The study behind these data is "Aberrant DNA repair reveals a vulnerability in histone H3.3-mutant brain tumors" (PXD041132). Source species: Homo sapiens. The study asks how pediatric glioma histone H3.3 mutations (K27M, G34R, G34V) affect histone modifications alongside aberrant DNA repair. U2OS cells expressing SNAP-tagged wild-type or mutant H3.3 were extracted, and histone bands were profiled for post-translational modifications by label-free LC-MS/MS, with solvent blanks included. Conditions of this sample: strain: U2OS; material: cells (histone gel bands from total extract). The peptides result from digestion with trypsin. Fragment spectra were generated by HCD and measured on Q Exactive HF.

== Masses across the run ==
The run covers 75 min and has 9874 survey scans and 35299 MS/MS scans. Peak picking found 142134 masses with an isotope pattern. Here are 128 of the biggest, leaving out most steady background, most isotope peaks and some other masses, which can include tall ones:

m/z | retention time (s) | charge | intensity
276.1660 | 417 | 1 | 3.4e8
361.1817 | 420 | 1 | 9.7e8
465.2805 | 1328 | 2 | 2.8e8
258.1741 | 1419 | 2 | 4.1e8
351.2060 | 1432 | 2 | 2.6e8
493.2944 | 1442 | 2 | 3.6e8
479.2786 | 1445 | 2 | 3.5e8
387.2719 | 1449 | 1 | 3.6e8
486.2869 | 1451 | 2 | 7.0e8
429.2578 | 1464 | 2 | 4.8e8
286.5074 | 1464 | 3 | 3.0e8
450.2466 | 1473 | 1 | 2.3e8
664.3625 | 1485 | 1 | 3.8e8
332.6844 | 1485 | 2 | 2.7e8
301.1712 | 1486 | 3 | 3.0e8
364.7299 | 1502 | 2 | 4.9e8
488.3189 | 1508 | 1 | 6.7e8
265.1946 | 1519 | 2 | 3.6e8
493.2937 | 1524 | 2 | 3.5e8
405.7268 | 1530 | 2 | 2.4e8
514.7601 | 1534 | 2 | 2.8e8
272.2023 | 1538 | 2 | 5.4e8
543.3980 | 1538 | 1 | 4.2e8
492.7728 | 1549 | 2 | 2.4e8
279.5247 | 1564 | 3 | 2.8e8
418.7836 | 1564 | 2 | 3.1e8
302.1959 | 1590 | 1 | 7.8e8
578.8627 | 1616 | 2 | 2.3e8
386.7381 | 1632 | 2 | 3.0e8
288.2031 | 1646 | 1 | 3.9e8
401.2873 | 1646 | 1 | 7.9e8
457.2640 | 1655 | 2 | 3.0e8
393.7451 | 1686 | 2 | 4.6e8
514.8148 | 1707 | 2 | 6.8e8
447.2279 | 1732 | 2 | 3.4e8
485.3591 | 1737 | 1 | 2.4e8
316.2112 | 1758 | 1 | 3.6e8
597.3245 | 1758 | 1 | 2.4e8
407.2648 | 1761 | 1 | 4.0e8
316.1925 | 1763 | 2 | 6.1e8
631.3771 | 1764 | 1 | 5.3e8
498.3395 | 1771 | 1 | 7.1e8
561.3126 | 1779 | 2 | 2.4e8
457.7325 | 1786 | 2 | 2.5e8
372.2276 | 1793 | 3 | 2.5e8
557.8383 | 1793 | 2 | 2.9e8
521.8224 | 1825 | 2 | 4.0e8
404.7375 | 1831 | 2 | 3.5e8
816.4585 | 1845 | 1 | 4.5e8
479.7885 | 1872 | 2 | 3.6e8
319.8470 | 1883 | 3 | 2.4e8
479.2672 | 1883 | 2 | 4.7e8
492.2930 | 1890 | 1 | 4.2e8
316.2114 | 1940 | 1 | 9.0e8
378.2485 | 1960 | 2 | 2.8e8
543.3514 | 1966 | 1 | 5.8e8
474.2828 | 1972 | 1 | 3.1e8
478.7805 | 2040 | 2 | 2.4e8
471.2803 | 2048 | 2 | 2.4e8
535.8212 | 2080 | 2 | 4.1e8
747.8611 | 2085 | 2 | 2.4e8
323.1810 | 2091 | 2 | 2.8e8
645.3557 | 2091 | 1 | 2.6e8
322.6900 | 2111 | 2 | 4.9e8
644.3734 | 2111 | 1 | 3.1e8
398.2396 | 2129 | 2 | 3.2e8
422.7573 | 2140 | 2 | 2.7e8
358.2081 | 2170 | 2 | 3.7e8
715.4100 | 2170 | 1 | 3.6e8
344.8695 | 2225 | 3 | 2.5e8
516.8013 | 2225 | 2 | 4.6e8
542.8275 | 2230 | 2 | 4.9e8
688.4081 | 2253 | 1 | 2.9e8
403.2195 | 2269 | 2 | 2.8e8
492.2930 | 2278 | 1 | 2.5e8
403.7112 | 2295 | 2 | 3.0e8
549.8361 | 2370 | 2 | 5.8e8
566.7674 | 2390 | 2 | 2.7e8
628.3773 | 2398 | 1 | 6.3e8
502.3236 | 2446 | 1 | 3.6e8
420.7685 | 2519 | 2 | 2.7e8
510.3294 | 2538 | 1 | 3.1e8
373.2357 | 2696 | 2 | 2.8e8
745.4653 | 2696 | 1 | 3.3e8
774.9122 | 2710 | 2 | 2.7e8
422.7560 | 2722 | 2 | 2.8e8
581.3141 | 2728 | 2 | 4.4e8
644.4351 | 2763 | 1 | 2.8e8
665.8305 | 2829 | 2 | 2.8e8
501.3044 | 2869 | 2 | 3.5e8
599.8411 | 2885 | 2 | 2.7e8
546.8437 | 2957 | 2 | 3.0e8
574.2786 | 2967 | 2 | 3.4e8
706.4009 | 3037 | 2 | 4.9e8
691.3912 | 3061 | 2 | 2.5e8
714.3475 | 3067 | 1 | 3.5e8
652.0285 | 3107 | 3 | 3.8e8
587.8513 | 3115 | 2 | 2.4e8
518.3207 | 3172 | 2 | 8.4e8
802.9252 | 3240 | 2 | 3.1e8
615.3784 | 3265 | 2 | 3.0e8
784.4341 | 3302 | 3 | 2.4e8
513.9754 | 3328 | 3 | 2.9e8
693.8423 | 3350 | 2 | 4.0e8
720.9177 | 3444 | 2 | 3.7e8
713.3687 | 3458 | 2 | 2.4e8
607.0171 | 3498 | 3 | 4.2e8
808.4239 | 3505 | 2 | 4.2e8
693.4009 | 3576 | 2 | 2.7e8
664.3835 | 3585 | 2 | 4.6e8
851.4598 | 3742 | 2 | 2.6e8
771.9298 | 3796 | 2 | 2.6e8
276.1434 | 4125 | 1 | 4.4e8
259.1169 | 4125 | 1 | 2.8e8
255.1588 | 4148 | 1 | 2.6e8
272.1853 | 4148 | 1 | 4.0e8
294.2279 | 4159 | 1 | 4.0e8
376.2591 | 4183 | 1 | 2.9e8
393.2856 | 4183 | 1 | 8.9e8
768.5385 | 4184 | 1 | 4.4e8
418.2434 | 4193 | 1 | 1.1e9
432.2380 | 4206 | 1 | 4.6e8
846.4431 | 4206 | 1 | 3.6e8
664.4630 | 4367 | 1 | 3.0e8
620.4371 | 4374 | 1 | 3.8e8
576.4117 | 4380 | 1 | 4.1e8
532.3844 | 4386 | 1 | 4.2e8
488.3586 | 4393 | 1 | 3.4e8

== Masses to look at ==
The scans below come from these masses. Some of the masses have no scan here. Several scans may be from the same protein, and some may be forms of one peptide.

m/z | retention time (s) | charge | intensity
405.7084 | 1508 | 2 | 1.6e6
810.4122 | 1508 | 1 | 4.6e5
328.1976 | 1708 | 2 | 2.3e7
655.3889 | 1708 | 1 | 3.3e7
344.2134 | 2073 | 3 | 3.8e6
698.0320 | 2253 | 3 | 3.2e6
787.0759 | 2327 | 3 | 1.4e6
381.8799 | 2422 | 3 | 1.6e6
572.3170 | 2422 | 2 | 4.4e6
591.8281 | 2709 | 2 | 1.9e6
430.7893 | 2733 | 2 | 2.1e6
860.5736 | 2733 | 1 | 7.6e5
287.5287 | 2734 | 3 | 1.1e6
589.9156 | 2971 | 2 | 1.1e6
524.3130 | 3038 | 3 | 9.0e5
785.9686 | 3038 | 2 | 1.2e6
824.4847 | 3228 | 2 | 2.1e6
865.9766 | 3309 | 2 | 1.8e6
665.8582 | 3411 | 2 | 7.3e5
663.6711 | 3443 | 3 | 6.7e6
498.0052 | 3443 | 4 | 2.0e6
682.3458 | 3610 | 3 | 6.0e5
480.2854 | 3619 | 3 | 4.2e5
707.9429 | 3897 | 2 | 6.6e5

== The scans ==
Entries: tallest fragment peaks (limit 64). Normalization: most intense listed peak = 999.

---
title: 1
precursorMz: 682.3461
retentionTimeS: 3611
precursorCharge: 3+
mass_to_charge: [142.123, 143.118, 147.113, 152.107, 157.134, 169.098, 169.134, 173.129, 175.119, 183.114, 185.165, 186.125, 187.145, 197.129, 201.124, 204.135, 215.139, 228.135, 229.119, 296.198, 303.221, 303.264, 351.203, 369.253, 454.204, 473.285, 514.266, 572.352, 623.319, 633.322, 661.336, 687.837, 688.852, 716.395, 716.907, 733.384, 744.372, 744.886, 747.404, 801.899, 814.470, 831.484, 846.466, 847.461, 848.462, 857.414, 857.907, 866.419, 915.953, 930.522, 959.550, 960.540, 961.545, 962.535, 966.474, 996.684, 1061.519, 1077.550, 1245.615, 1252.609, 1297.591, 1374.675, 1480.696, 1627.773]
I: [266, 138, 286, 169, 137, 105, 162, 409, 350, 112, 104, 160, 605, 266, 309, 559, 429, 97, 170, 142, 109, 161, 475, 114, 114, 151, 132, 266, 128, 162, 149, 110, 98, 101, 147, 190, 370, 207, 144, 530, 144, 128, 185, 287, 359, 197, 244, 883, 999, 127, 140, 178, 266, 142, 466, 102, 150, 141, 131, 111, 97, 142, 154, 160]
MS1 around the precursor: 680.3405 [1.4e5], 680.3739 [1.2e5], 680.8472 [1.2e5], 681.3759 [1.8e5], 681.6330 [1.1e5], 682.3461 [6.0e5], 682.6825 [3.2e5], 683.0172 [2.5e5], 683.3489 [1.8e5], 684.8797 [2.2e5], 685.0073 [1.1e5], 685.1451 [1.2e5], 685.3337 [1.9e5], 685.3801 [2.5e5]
Interpretation: LTVEDLEK[Propionyl]ERDFYFGK
ID confidence: good
Protein: Microtubule-associated protein RP/EB family member 1 (MAPRE1, Q15691)
Peak annotations: 147.11 -> y1; 173.13 -> internal TV-CO; 183.11 -> internal TV-H2O; 186.13 -> y2-H2O; 187.15 -> a2; 197.13 -> b2-H2O; 201.12 -> internal TV; 204.14 -> y2; 215.14 -> b2; 229.12 -> internal VE; 296.20 -> b3-H2O; 351.20 -> y3; 514.27 -> y4; 623.32 -> y9(2+); 661.34 -> y5; 687.84 -> y10(2+); 801.90 -> y12(2+); 857.41 -> y13-H2O(2+); 857.91 -> y13-NH3(2+); 866.42 -> y13(2+); 915.95 -> y14(2+); 966.47 -> y15(2+); 1061.52 -> y8; 1374.68 -> y10

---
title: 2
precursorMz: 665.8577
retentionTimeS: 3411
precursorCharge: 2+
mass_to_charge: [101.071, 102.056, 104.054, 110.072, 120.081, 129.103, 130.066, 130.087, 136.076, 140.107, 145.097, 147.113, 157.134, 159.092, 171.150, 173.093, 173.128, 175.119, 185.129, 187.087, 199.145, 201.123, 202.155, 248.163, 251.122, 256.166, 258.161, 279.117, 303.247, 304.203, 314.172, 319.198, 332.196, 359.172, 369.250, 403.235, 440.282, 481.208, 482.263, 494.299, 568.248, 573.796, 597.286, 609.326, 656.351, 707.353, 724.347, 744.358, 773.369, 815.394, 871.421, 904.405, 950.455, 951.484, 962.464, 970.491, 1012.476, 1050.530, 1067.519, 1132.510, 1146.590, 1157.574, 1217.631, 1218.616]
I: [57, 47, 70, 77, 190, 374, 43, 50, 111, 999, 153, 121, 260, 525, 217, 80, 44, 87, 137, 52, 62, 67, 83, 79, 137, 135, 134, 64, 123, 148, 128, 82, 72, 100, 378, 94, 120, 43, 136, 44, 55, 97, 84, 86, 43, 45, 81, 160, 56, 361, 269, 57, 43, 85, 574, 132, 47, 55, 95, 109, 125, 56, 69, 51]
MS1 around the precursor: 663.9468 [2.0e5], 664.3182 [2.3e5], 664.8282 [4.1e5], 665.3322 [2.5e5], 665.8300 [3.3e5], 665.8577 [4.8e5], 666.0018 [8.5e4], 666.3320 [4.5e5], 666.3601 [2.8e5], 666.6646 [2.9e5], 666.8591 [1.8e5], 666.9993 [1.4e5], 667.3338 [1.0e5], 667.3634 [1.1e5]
Interpretation: IAK[Propionyl]FAFDYATK
ID confidence: good
Protein: Isocitrate dehydrogenase [NAD] subunit beta, mitochondrial (IDH3B, O43837)
Peak annotations: 120.08 -> imm. F; 129.10 -> y1-H2O; 130.09 -> y1-NH3; 136.08 -> imm. Y; 147.11 -> y1; 157.13 -> a2; 185.13 -> b2; 248.16 -> y2; 319.20 -> y3; 369.25 -> b3; 403.24 -> internal AK[Propionyl]F; 481.21 -> internal FAFD; 482.26 -> y4; 573.80 -> y9(2+); 597.29 -> y5; 744.36 -> y6; 815.39 -> y7; 962.46 -> y8; 1146.59 -> y9; 1217.63 -> y10

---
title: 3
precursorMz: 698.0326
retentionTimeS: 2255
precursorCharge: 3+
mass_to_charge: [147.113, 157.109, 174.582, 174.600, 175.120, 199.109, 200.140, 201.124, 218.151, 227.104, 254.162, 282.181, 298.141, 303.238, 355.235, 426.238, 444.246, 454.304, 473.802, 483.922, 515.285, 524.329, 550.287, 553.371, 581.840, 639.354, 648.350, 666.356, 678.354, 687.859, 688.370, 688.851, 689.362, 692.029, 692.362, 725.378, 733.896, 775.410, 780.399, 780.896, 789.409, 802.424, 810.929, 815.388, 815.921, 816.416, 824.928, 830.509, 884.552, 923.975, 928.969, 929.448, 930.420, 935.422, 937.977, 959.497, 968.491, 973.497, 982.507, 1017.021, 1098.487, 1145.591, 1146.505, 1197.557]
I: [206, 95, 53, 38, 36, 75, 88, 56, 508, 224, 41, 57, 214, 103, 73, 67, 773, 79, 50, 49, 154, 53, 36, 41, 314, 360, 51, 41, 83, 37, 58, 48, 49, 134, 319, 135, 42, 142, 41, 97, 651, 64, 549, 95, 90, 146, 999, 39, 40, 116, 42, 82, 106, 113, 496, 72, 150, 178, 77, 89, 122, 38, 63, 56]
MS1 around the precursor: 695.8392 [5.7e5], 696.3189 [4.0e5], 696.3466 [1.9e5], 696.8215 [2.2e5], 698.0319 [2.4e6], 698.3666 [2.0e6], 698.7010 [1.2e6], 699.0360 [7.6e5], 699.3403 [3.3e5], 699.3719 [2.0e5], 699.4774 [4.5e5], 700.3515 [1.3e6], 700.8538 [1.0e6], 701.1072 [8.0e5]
Interpretation: RPLRPQVVTDDDGQAPEAK
ID confidence: firm
Protein: Adipocyte plasma membrane-associated protein (APMAP, Q9HDC9)
Peak annotations: 147.11 -> y1; 175.12 -> b3-H2O(2+); 199.11 -> internal PE-CO; 200.14 -> y2-H2O; 201.12 -> y2-NH3; 218.15 -> y2; 227.10 -> internal PE; 254.16 -> b2; 298.14 -> internal APE; 426.24 -> y4-H2O; 444.25 -> y4; 473.80 -> b8(2+); 515.29 -> y5; 524.33 -> b9(2+); 581.84 -> b10(2+); 639.35 -> b11(2+); 687.86 -> b12-H2O(2+); 692.03 -> p-H2O(3+); 692.36 -> p-NH3(3+); 725.38 -> b13(2+); 780.40 -> b14-H2O(2+); 780.90 -> b14-NH3(2+); 789.41 -> b14(2+); 815.39 -> y8; 815.92 -> b15-H2O(2+); 816.42 -> b15-NH3(2+); 824.93 -> b15(2+); 830.51 -> b7-NH3; 928.97 -> b17-H2O(2+); 930.42 -> y9; 937.98 -> b17(2+); 959.50 -> y18-H2O(2+); 968.49 -> y18(2+); 973.50 -> b18(2+); 1146.51 -> y11

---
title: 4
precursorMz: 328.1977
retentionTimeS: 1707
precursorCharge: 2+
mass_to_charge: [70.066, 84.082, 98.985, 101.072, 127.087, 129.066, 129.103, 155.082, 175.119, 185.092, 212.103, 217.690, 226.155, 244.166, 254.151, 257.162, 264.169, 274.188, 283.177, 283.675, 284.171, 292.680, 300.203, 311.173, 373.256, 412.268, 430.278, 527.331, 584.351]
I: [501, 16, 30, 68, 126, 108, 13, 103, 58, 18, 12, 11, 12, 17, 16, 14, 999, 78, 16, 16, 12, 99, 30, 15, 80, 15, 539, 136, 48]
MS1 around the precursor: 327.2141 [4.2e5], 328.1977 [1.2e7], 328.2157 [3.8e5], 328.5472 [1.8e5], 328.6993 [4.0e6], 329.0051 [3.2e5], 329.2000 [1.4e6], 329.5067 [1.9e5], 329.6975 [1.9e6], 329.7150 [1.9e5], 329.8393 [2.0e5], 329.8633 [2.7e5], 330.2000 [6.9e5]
Interpretation: AGPGVVR
ID confidence: firm
Protein: Microtubule-associated protein RP/EB family member 1 (MAPRE1, Q15691)
Peak annotations: 70.07 -> imm. P; 101.07 -> a2; 127.09 -> internal GP-CO; 129.07 -> b2; 155.08 -> internal GP; 175.12 -> y1; 212.10 -> internal GPG; 254.15 -> internal PGV; 257.16 -> y2-NH3; 264.17 -> y5(2+); 274.19 -> y2; 292.68 -> y6(2+); 311.17 -> internal GPGV; 373.26 -> y3; 412.27 -> y4-H2O; 430.28 -> y4; 527.33 -> y5; 584.35 -> y6

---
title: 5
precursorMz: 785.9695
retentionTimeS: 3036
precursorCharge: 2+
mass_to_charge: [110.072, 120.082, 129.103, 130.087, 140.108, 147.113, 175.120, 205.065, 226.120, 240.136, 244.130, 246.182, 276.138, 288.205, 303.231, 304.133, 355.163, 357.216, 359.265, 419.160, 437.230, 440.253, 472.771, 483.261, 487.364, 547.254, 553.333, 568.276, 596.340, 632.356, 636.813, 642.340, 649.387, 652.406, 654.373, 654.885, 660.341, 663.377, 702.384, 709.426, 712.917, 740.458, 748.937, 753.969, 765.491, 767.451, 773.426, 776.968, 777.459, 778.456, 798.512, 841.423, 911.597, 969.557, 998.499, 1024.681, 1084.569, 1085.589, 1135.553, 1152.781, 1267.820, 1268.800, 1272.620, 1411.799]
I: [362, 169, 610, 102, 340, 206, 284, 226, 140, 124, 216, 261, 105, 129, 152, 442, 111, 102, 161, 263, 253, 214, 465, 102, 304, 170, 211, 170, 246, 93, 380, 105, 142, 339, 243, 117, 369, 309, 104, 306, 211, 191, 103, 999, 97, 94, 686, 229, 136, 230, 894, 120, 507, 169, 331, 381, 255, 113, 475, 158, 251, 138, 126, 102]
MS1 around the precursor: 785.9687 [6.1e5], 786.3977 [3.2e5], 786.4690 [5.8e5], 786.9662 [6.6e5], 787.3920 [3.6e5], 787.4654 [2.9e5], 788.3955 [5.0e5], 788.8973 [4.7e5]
Interpretation: M[Oxidation]GVDKIIPVDKLVK
ID confidence: firm
Protein: Microtubule-associated protein RP/EB family member 1 (MAPRE1, Q15691)
Peak annotations: 129.10 -> y1-H2O; 130.09 -> y1-NH3; 147.11 -> y1; 205.07 -> b2; 240.14 -> b3-CH4SO; 244.13 -> internal DK; 246.18 -> y2; 276.14 -> a3; 304.13 -> b3; 355.16 -> b4-CH4SO; 357.22 -> internal DKI; 359.27 -> y3; 419.16 -> b4; 440.25 -> internal PVDK; 483.26 -> b5-CH4SO; 487.36 -> y4; 547.25 -> b5; 553.33 -> internal PVDKL; 596.34 -> b6-CH4SO; 652.41 -> internal PVDKLV; 654.37 -> b12-H2O(2+); 660.34 -> b6; 663.38 -> b12(2+); 709.43 -> b7-CH4SO; 712.92 -> b13(2+); 753.97 -> p-CH4SO(2+); 773.43 -> b7; 776.97 -> p-H2O(2+); 777.46 -> p-NH3(2+); 798.51 -> y7; 911.60 -> y8; 969.56 -> b9; 1024.68 -> y9; 1084.57 -> b10; 1152.78 -> y10

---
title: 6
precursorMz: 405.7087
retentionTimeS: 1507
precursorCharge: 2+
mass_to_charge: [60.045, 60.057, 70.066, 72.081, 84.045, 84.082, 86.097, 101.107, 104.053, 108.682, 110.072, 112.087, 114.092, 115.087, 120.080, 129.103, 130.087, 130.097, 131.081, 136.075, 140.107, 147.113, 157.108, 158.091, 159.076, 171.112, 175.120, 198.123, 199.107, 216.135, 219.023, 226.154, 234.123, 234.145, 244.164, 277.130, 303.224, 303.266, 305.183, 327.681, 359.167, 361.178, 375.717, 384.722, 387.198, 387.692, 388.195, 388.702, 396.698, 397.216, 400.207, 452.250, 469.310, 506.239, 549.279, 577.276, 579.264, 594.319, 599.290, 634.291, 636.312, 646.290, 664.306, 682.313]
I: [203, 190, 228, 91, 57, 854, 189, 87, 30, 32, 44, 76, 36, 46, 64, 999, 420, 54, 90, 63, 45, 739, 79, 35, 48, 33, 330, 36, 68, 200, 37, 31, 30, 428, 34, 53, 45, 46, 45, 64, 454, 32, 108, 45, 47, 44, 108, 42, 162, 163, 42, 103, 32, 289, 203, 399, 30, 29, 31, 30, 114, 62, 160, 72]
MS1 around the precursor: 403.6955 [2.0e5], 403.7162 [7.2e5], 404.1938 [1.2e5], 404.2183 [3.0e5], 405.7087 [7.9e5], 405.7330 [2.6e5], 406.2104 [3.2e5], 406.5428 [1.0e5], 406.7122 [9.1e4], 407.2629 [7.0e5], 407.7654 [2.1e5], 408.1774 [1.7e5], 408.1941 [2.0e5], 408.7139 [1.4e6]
Interpretation: RSDFASK
ID confidence: good
Protein: Vitamin D-binding protein (GC, Q3MHN5, Bos taurus), a common contaminant
Peak annotations: 60.05 -> imm. S; 84.08 -> imm. K-NH3; 101.11 -> imm. K; 112.09 -> imm. R-NH3; 120.08 -> imm. F; 129.10 -> y1-H2O; 130.09 -> y1-NH3; 147.11 -> y1; 216.14 -> y2-H2O; 234.15 -> y2; 305.18 -> y3; 359.17 -> b3; 452.25 -> y4; 506.24 -> b4; 549.28 -> a5; 577.28 -> b5; 636.31 -> a6; 646.29 -> b6-H2O; 664.31 -> b6

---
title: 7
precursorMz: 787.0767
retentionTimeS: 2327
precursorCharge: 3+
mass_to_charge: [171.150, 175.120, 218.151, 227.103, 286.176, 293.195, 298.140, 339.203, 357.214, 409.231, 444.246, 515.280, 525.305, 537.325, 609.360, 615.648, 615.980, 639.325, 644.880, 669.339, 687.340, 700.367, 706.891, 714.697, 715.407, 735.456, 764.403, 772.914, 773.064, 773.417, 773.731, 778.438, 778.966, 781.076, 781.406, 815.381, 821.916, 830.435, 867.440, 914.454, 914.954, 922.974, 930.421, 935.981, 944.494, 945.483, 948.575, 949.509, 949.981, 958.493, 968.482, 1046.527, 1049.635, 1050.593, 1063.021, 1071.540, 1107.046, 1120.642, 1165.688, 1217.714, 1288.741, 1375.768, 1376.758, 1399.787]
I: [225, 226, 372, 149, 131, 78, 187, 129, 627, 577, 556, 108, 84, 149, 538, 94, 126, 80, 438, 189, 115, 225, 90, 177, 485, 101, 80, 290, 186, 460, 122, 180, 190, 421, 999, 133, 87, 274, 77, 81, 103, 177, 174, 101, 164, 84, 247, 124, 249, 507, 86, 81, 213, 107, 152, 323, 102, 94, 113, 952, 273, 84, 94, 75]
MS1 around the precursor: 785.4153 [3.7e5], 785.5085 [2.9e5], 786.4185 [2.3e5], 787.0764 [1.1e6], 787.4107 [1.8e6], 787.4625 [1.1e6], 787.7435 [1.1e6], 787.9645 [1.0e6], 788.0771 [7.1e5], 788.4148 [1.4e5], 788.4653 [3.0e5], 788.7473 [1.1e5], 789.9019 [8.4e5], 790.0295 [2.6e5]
Compared with scan 3, this peptide measures about 267.13 Da heavier. Recurring here: scan 3's y2, y4, y5, y8, y9 and y18(2+). Shifted by that mass, divided by the ion's charge: that scan's b10(2+) to 715.41 (b12(2+) here), b11(2+) to 772.91 (b13(2+) here), b14(2+) to 922.97 (b16(2+) here), b15(2+) to 958.49 (b17(2+) here), b17(2+) to 1071.54 (b19(2+) here).
Interpretation: [Gln->pyro-Glu]-QRRPLRPQVVTDDDGQAPEAK
ID confidence: good
Protein: Adipocyte plasma membrane-associated protein (APMAP, Q9HDC9)
Peak annotations: 218.15 -> y2; 227.10 -> internal PE; 298.14 -> internal APE; 444.25 -> y4; 515.28 -> y5; 525.31 -> internal PQVVT; 700.37 -> y7; 706.89 -> b12-NH3(2+); 715.41 -> b12(2+); 764.40 -> b13-NH3(2+); 772.91 -> b13(2+); 773.42 -> b13(2+)+i; 781.08 -> p-H2O(3+); 781.41 -> p-NH3(3+); 815.38 -> y8; 821.92 -> b14-NH3(2+); 830.44 -> b14(2+); 914.45 -> b16-NH3(2+); 914.95 -> b16-NH3(2+)+i; 922.97 -> b16(2+); 930.42 -> y9; 949.98 -> b17-NH3(2+); 958.49 -> b17(2+); 968.48 -> y18(2+); 1063.02 -> b19-NH3(2+); 1071.54 -> b19(2+); 1107.05 -> b20(2+)

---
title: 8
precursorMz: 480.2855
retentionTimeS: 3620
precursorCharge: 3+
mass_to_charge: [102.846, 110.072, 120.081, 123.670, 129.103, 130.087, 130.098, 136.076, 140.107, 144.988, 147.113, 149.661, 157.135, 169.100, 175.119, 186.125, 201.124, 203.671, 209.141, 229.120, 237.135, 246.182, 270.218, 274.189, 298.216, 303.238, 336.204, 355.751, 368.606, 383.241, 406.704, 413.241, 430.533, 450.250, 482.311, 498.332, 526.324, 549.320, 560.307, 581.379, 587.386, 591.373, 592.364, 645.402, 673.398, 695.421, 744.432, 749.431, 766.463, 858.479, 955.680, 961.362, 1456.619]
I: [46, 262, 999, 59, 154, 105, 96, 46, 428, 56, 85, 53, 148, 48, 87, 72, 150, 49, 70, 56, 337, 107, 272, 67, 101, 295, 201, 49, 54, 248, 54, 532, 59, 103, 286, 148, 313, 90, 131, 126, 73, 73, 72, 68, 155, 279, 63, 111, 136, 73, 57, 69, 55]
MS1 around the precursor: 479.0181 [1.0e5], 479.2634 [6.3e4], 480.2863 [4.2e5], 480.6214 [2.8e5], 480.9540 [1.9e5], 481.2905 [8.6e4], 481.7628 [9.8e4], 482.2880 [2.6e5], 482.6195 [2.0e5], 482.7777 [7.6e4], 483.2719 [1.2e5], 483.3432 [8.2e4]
Interpretation: [Propionyl]-KLDLFANVVHVK
ID confidence: tentative
Could also be: K[Propionyl]LDLFANVVHVK, speculative
These differ only in where the modification sits.
Protein: Isocitrate dehydrogenase [NAD] subunit beta, mitochondrial (IDH3B, O43837)
Peak annotations (best match): 110.07 -> imm. H; 120.08 -> imm. F; 129.10 -> y1-H2O; 130.09 -> y1-NH3; 147.11 -> y1; 157.14 -> a1; 201.12 -> internal LD-CO; 209.14 -> internal VH-CO; 229.12 -> internal LD; 237.14 -> internal VH; 246.18 -> y2; 270.22 -> a2; 298.22 -> b2; 336.20 -> internal VVH; 383.24 -> y3; 413.24 -> b3; 450.25 -> internal NVVH; 482.31 -> y4; 498.33 -> a4; 526.32 -> b4; 581.38 -> y5; 645.40 -> a5; 673.40 -> b5; 695.42 -> y6; 744.43 -> b6; 749.43 -> y7-NH3; 766.46 -> y7; 858.48 -> b7

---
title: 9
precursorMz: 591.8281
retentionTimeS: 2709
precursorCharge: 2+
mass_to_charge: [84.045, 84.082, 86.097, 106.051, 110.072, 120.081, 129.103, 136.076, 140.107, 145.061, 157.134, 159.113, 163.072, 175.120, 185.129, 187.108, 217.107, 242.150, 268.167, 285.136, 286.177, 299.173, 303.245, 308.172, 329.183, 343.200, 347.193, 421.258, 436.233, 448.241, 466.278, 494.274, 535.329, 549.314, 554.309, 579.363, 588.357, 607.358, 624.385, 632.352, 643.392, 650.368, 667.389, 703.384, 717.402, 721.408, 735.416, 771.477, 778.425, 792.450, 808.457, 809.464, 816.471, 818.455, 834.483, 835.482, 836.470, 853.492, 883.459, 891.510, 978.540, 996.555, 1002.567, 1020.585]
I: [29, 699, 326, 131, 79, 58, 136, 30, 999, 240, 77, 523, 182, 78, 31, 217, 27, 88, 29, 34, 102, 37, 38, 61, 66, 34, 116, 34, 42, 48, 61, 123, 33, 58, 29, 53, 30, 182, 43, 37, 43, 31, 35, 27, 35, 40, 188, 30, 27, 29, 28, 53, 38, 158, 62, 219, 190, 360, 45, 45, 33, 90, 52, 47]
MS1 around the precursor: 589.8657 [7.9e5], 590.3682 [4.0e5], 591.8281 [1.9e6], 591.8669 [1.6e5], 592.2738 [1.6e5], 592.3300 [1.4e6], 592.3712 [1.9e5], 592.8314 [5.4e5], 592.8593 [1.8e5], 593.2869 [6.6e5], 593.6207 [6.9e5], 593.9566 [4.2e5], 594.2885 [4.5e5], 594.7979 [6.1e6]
Interpretation: SVIGHLQTK[Propionyl]GS
ID confidence: good
Protein: Isocitrate dehydrogenase [NAD] subunit beta, mitochondrial (IDH3B, O43837)
Peak annotations: 84.05 -> imm. Q-NH3; 86.10 -> imm. L/I; 106.05 -> y1; 110.07 -> imm. H; 145.06 -> y2-H2O; 159.11 -> a2; 163.07 -> y2; 187.11 -> b2; 242.15 -> internal LQ; 268.17 -> internal TK[Propionyl]-H2O; 286.18 -> internal TK[Propionyl]; 308.17 -> internal IGH; 329.18 -> y3-H2O; 343.20 -> internal LQT; 347.19 -> y3; 421.26 -> internal IGHL; 436.23 -> internal GHLQ; 448.24 -> y4; 466.28 -> a5; 494.27 -> b5; 579.36 -> a6; 607.36 -> b6; 717.40 -> b7-H2O; 735.42 -> b7; 818.46 -> b8-H2O; 836.47 -> b8; 883.46 -> y8; 978.54 -> y9-H2O; 996.56 -> y9; 1002.57 -> b9-H2O; 1020.59 -> b9

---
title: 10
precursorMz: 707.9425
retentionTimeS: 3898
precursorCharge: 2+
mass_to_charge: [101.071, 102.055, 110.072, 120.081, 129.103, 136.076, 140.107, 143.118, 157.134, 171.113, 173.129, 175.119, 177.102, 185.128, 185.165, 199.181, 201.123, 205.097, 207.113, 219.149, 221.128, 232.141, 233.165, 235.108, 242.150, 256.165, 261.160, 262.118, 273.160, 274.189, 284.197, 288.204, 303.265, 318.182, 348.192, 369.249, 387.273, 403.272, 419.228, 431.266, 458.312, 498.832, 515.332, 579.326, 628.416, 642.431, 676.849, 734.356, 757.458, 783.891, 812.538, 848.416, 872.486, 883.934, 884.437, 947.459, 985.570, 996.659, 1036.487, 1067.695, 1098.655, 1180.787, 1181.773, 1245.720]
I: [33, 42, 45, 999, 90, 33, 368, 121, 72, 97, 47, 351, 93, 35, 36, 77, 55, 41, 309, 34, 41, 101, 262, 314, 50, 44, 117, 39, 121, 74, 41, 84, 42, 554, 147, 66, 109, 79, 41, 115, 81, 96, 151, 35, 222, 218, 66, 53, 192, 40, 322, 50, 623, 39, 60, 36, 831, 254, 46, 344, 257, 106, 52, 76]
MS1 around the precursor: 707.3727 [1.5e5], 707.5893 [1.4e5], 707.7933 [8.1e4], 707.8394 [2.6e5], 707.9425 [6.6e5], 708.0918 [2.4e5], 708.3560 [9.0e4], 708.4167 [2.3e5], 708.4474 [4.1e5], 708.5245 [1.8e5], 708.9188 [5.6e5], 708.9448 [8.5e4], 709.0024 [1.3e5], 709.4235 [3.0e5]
Interpretation: SFLAK[Propionyl]K[Propionyl]LQLVR
ID confidence: good
Protein: Cdc42 effector protein 1 (CDC42EP1, Q00587)
Peak annotations: 101.07 -> imm. Q; 120.08 -> imm. F; 175.12 -> y1; 207.11 -> a2; 235.11 -> b2; 274.19 -> y2; 348.19 -> b3; 369.25 -> internal LAK[Propionyl]; 387.27 -> y3; 419.23 -> b4; 498.83 -> y7(2+); 515.33 -> y4; 628.42 -> y5; 812.54 -> y6; 996.66 -> y7; 1067.70 -> y8; 1180.79 -> y9

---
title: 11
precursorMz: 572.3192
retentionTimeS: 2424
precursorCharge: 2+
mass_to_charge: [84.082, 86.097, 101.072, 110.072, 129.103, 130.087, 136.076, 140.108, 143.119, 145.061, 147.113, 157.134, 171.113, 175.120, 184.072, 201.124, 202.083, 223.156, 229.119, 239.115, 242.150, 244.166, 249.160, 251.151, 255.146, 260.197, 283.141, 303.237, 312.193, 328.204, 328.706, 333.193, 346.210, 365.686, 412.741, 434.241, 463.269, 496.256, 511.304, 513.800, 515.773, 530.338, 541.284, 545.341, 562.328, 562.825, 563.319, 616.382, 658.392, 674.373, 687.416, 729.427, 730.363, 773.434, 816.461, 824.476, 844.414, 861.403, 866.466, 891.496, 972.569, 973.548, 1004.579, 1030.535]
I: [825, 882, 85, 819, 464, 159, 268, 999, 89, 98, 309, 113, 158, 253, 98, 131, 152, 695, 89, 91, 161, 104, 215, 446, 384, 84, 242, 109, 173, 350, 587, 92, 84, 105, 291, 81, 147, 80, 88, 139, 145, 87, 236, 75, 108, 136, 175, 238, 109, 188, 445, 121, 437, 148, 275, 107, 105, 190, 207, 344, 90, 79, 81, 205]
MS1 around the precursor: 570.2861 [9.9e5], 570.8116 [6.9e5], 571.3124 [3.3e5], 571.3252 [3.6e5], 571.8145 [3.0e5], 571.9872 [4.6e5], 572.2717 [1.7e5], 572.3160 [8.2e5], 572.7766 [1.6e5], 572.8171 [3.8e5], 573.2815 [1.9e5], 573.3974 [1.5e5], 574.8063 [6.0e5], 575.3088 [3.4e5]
Interpretation: FATHAAALSVR
ID confidence: good
Protein: Splicing factor, proline- and glutamine-rich (SFPQ, P23246)
Peak annotations: 86.10 -> imm. L/I; 110.07 -> imm. H; 175.12 -> y1; 412.74 -> y8(2+); 463.27 -> y9(2+); 545.34 -> y5; 563.32 -> p-H2O(2+); 616.38 -> y6; 687.42 -> y7; 824.48 -> y8

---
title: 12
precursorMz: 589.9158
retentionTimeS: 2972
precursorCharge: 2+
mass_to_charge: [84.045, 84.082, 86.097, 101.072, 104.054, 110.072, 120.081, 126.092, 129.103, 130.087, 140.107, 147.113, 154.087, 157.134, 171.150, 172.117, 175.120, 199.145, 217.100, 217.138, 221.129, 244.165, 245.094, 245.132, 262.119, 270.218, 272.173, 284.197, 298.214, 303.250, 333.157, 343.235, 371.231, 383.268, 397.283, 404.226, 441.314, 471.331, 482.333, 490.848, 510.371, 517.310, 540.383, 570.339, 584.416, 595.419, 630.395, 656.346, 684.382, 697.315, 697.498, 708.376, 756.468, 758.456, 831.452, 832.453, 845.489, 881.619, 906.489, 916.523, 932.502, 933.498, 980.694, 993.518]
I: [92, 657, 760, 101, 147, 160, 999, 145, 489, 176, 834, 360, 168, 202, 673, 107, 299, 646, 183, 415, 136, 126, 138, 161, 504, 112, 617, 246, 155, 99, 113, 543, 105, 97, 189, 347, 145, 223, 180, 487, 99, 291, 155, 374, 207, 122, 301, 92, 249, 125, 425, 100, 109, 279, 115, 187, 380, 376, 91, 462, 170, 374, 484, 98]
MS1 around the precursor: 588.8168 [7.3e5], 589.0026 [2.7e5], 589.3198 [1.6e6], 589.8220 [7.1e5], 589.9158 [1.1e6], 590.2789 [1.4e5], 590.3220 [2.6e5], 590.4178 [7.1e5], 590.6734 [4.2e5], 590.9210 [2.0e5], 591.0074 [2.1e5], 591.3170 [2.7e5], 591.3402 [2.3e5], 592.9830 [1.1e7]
Interpretation: VVVK[Propionyl]ILKPVK
ID confidence: good
Protein: Casein kinase II subunit alpha (CSNK2A1, P68400) (or a close relative)
Peak annotations: 84.08 -> imm. K-NH3; 86.10 -> imm. L/I; 129.10 -> y1-H2O; 130.09 -> y1-NH3; 147.11 -> y1; 171.15 -> a2; 199.15 -> b2; 270.22 -> a3; 284.20 -> y5-NH3(2+); 298.21 -> b3; 343.24 -> y3; 383.27 -> internal VVK[Propionyl]; 397.28 -> internal VK[Propionyl]I; 441.31 -> y7(2+); 471.33 -> y4; 482.33 -> b4; 490.85 -> y8(2+); 540.38 -> y9(2+); 584.42 -> y5; 595.42 -> b5; 697.50 -> y6; 881.62 -> y7; 980.69 -> y8

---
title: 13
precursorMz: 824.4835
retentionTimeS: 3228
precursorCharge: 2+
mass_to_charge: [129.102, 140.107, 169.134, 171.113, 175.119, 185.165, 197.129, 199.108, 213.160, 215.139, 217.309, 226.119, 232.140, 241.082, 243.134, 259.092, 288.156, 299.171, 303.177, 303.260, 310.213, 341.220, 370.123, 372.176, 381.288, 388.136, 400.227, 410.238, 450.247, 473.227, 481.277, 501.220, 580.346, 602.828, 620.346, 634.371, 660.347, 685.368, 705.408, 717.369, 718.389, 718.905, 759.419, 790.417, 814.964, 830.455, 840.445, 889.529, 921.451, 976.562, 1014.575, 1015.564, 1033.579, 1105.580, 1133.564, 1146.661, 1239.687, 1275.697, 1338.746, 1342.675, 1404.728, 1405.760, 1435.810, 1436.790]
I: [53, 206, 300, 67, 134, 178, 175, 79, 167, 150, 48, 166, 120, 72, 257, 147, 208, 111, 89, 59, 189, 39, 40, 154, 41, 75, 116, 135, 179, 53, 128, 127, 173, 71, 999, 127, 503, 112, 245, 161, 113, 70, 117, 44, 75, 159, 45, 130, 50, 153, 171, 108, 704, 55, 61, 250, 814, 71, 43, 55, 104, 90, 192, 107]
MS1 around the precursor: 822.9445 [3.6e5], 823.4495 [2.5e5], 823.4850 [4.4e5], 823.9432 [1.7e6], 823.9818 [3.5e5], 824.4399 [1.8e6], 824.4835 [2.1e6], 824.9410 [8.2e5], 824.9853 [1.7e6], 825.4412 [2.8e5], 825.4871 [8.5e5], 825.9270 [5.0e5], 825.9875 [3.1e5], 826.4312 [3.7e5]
Interpretation: VLPVPQK[Propionyl]AVPYPQR
ID confidence: good
Protein: Beta-casein (CSN2, P02666, Bos taurus), a common contaminant
Peak annotations: 175.12 -> y1; 185.17 -> a2; 213.16 -> b2; 303.18 -> y2; 310.21 -> b3; 400.23 -> y3; 410.24 -> internal PQK[Propionyl]; 481.28 -> internal PQK[Propionyl]A; 580.35 -> internal PQK[Propionyl]AV; 620.35 -> y10(2+); 660.35 -> y5; 759.42 -> y6; 830.46 -> y7; 1014.58 -> y8; 1239.69 -> y10; 1338.75 -> y11; 1435.81 -> y12

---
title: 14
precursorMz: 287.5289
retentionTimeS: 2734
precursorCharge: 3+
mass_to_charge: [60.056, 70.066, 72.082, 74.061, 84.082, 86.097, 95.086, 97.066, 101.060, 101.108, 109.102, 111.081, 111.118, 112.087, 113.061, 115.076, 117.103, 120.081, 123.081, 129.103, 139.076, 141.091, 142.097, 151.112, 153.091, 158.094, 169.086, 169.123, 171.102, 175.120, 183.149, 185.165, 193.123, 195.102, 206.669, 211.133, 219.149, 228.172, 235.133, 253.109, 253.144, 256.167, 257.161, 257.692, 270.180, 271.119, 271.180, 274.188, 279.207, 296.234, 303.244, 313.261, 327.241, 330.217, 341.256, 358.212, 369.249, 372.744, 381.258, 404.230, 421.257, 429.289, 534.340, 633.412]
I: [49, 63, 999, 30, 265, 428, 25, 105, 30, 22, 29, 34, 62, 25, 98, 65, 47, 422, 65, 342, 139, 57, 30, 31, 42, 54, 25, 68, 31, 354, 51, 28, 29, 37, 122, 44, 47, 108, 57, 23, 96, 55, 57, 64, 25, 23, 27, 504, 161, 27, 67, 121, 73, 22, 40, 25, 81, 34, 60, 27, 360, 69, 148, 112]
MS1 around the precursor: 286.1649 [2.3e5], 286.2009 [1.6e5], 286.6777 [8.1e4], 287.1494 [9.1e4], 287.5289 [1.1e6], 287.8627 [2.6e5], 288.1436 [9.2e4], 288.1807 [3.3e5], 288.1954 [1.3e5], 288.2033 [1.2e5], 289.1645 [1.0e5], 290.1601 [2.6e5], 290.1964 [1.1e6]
Interpretation: VKVLFVR
ID confidence: firm
Protein: Heterogeneous nuclear ribonucleoprotein Q (SYNCRIP, O60506) (or a close relative)
Peak annotations: 72.08 -> imm. V; 84.08 -> imm. K-NH3; 86.10 -> imm. L/I; 101.11 -> imm. K; 112.09 -> imm. R-NH3; 120.08 -> imm. F; 158.09 -> y1-NH3; 175.12 -> y1; 211.13 -> y3(2+); 228.17 -> b2; 257.16 -> y2-NH3; 274.19 -> y2; 327.24 -> b3; 341.26 -> internal KVL; 372.74 -> y6-NH3(2+); 381.26 -> y6(2+); 404.23 -> y3-NH3; 421.26 -> y3; 534.34 -> y4; 633.41 -> y5

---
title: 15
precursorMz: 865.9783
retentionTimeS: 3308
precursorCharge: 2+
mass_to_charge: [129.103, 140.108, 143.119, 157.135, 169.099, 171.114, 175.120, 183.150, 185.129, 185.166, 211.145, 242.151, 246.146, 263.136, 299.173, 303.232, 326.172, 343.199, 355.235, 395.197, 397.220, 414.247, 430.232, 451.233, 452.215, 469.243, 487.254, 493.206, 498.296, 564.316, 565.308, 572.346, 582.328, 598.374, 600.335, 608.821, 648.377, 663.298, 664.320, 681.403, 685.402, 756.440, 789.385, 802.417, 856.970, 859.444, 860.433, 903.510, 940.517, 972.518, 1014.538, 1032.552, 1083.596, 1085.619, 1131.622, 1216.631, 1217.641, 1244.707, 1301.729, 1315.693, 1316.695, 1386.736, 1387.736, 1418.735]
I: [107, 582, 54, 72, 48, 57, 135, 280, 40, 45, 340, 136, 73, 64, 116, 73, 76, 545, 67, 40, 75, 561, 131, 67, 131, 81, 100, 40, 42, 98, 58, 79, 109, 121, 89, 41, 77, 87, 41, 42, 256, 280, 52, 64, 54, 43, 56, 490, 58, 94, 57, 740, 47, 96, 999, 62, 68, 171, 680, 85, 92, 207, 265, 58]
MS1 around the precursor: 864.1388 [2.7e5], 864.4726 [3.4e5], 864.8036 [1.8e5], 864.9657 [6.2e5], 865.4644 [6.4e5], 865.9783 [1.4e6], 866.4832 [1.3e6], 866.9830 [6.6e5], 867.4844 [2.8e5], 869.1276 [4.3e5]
Interpretation: STGK[Propionyl]GIVEFASK[Propionyl]PAAR
ID confidence: good
Protein: Splicing factor, proline- and glutamine-rich (SFPQ, P23246)
Peak annotations: 143.12 -> internal GI-CO; 169.10 -> internal PA; 171.11 -> internal GI; 175.12 -> y1; 242.15 -> internal GK[Propionyl]; 299.17 -> internal GK[Propionyl]G; 343.20 -> internal TGK[Propionyl]; 355.24 -> internal K[Propionyl]GI; 397.22 -> y4-NH3; 414.25 -> y4; 430.23 -> b4; 469.24 -> b5-H2O; 487.25 -> b5; 572.35 -> a6; 582.33 -> b6-H2O; 598.37 -> y5; 600.34 -> b6; 681.40 -> b7-H2O; 685.40 -> y6; 756.44 -> y7; 856.97 -> p-H2O(2+); 903.51 -> y8; 1014.54 -> y9-H2O; 1032.55 -> y9; 1131.62 -> y10; 1244.71 -> y11; 1301.73 -> y12

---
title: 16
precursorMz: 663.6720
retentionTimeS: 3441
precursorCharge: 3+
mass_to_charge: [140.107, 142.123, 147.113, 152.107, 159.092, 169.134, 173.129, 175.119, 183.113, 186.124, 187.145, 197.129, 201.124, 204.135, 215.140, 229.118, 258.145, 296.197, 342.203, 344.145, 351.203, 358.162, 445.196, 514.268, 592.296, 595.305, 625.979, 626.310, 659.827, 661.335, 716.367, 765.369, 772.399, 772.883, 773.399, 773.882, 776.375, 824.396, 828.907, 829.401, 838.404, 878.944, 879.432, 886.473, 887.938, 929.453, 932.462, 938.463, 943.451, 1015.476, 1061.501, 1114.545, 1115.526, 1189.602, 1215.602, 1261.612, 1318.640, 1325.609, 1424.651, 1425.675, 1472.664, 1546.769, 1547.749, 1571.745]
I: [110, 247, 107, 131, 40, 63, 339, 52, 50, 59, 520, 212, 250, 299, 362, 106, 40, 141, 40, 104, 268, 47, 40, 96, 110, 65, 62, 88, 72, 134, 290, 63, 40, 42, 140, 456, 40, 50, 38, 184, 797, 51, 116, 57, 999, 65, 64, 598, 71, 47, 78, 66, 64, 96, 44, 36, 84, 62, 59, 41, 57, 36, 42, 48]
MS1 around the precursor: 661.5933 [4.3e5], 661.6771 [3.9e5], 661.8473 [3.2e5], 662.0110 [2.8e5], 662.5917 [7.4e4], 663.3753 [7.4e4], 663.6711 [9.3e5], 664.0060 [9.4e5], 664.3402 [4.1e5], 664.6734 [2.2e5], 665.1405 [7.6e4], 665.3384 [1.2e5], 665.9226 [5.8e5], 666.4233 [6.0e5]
Compared with scan 1, the neutral mass is about 56.02 Da lighter. The peaks in common include that scan's b2, y1, y2, y3, y4, y5 and y8. Moved by the same mass, divided by the ion's charge: that scan's y9(2+) to 595.31, y10 to 1318.64, y10(2+) to 659.83, y12(2+) to 773.88, y13(2+) to 838.40.
Interpretation: LTVEDLEKERDFYFGK
ID confidence: firm
Protein: Microtubule-associated protein RP/EB family member 1 (MAPRE1, Q15691)
Peak annotations: 147.11 -> y1; 173.13 -> internal TV-CO; 183.11 -> internal TV-H2O; 186.12 -> y2-H2O; 187.15 -> a2; 197.13 -> b2-H2O; 201.12 -> internal TV; 204.14 -> y2; 215.14 -> b2; 229.12 -> internal VE; 258.15 -> internal EK; 296.20 -> b3-H2O; 344.15 -> internal VED; 351.20 -> y3; 358.16 -> internal EDL; 445.20 -> internal TVED; 514.27 -> y4; 592.30 -> y14(3+); 595.31 -> y9(2+); 625.98 -> y15(3+); 626.31 -> y15(3+)+i; 659.83 -> y10(2+); 661.34 -> y5; 716.37 -> y11(2+); 765.37 -> y12-NH3(2+); 773.88 -> y12(2+); 829.40 -> y13-H2O(2+); 838.40 -> y13(2+); 879.43 -> y14-NH3(2+); 887.94 -> y14(2+); 929.45 -> y15-H2O(2+); 932.46 -> y7; 938.46 -> y15(2+); 1061.50 -> y8; 1189.60 -> y9; 1318.64 -> y10; 1546.77 -> y12

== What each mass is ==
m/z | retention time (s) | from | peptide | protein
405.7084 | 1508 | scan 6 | RSDFASK | GC of Bos taurus, a contaminant
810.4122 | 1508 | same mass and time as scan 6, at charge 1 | RSDFASK | GC of Bos taurus, a contaminant
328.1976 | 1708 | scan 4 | AGPGVVR | MAPRE1
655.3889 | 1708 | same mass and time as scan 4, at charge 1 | AGPGVVR | MAPRE1
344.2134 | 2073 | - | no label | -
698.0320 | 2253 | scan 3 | RPLRPQVVTDDDGQAPEAK | APMAP
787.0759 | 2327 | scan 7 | [Gln->pyro-Glu]-QRRPLRPQVVTDDDGQAPEAK | APMAP
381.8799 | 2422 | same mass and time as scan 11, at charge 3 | FATHAAALSVR | SFPQ
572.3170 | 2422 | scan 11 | FATHAAALSVR | SFPQ
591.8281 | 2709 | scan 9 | SVIGHLQTK[Propionyl]GS | IDH3B
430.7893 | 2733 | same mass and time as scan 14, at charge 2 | VKVLFVR | SYNCRIP (or a close relative)
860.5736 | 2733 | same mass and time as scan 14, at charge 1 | VKVLFVR | SYNCRIP (or a close relative)
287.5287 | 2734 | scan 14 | VKVLFVR | SYNCRIP (or a close relative)
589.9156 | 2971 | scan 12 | VVVK[Propionyl]ILKPVK | CSNK2A1 (or a close relative)
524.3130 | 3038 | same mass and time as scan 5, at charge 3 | M[Oxidation]GVDKIIPVDKLVK | MAPRE1
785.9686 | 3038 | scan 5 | M[Oxidation]GVDKIIPVDKLVK | MAPRE1
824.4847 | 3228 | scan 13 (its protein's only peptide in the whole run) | VLPVPQK[Propionyl]AVPYPQR | CSN2 of Bos taurus, a contaminant (rests on one peptide)
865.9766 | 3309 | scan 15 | STGK[Propionyl]GIVEFASK[Propionyl]PAAR | SFPQ
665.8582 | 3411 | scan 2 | IAK[Propionyl]FAFDYATK | IDH3B
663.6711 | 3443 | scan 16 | LTVEDLEKERDFYFGK | MAPRE1
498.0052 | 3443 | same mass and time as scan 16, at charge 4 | LTVEDLEKERDFYFGK | MAPRE1
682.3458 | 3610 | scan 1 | LTVEDLEK[Propionyl]ERDFYFGK | MAPRE1
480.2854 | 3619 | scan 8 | [Propionyl]-KLDLFANVVHVK (site uncertain) | IDH3B
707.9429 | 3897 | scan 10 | SFLAK[Propionyl]K[Propionyl]LQLVR | CDC42EP1

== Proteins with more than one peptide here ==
- Scans 1, 4, 5 and 16: 3 peptides of Microtubule-associated protein RP/EB family member 1 (MAPRE1, Q15691). These scans cover residues 85-98, 175-181 and 205-220 of its 268 residues.
- Scans 2, 8 and 9: 3 peptides of Isocitrate dehydrogenase [NAD] subunit beta, mitochondrial (IDH3B, O43837). These scans cover residues 135-146, 197-207 and 375-385 of its 385 residues.
- Scans 3 and 7: 2 peptides of Adipocyte plasma membrane-associated protein (APMAP, Q9HDC9). These scans cover residues 9-29 of its 416 residues.
- Scans 11 and 15: 2 peptides of Splicing factor, proline- and glutamine-rich (SFPQ, P23246). These scans cover residues 366-376 and 410-425 of its 707 residues.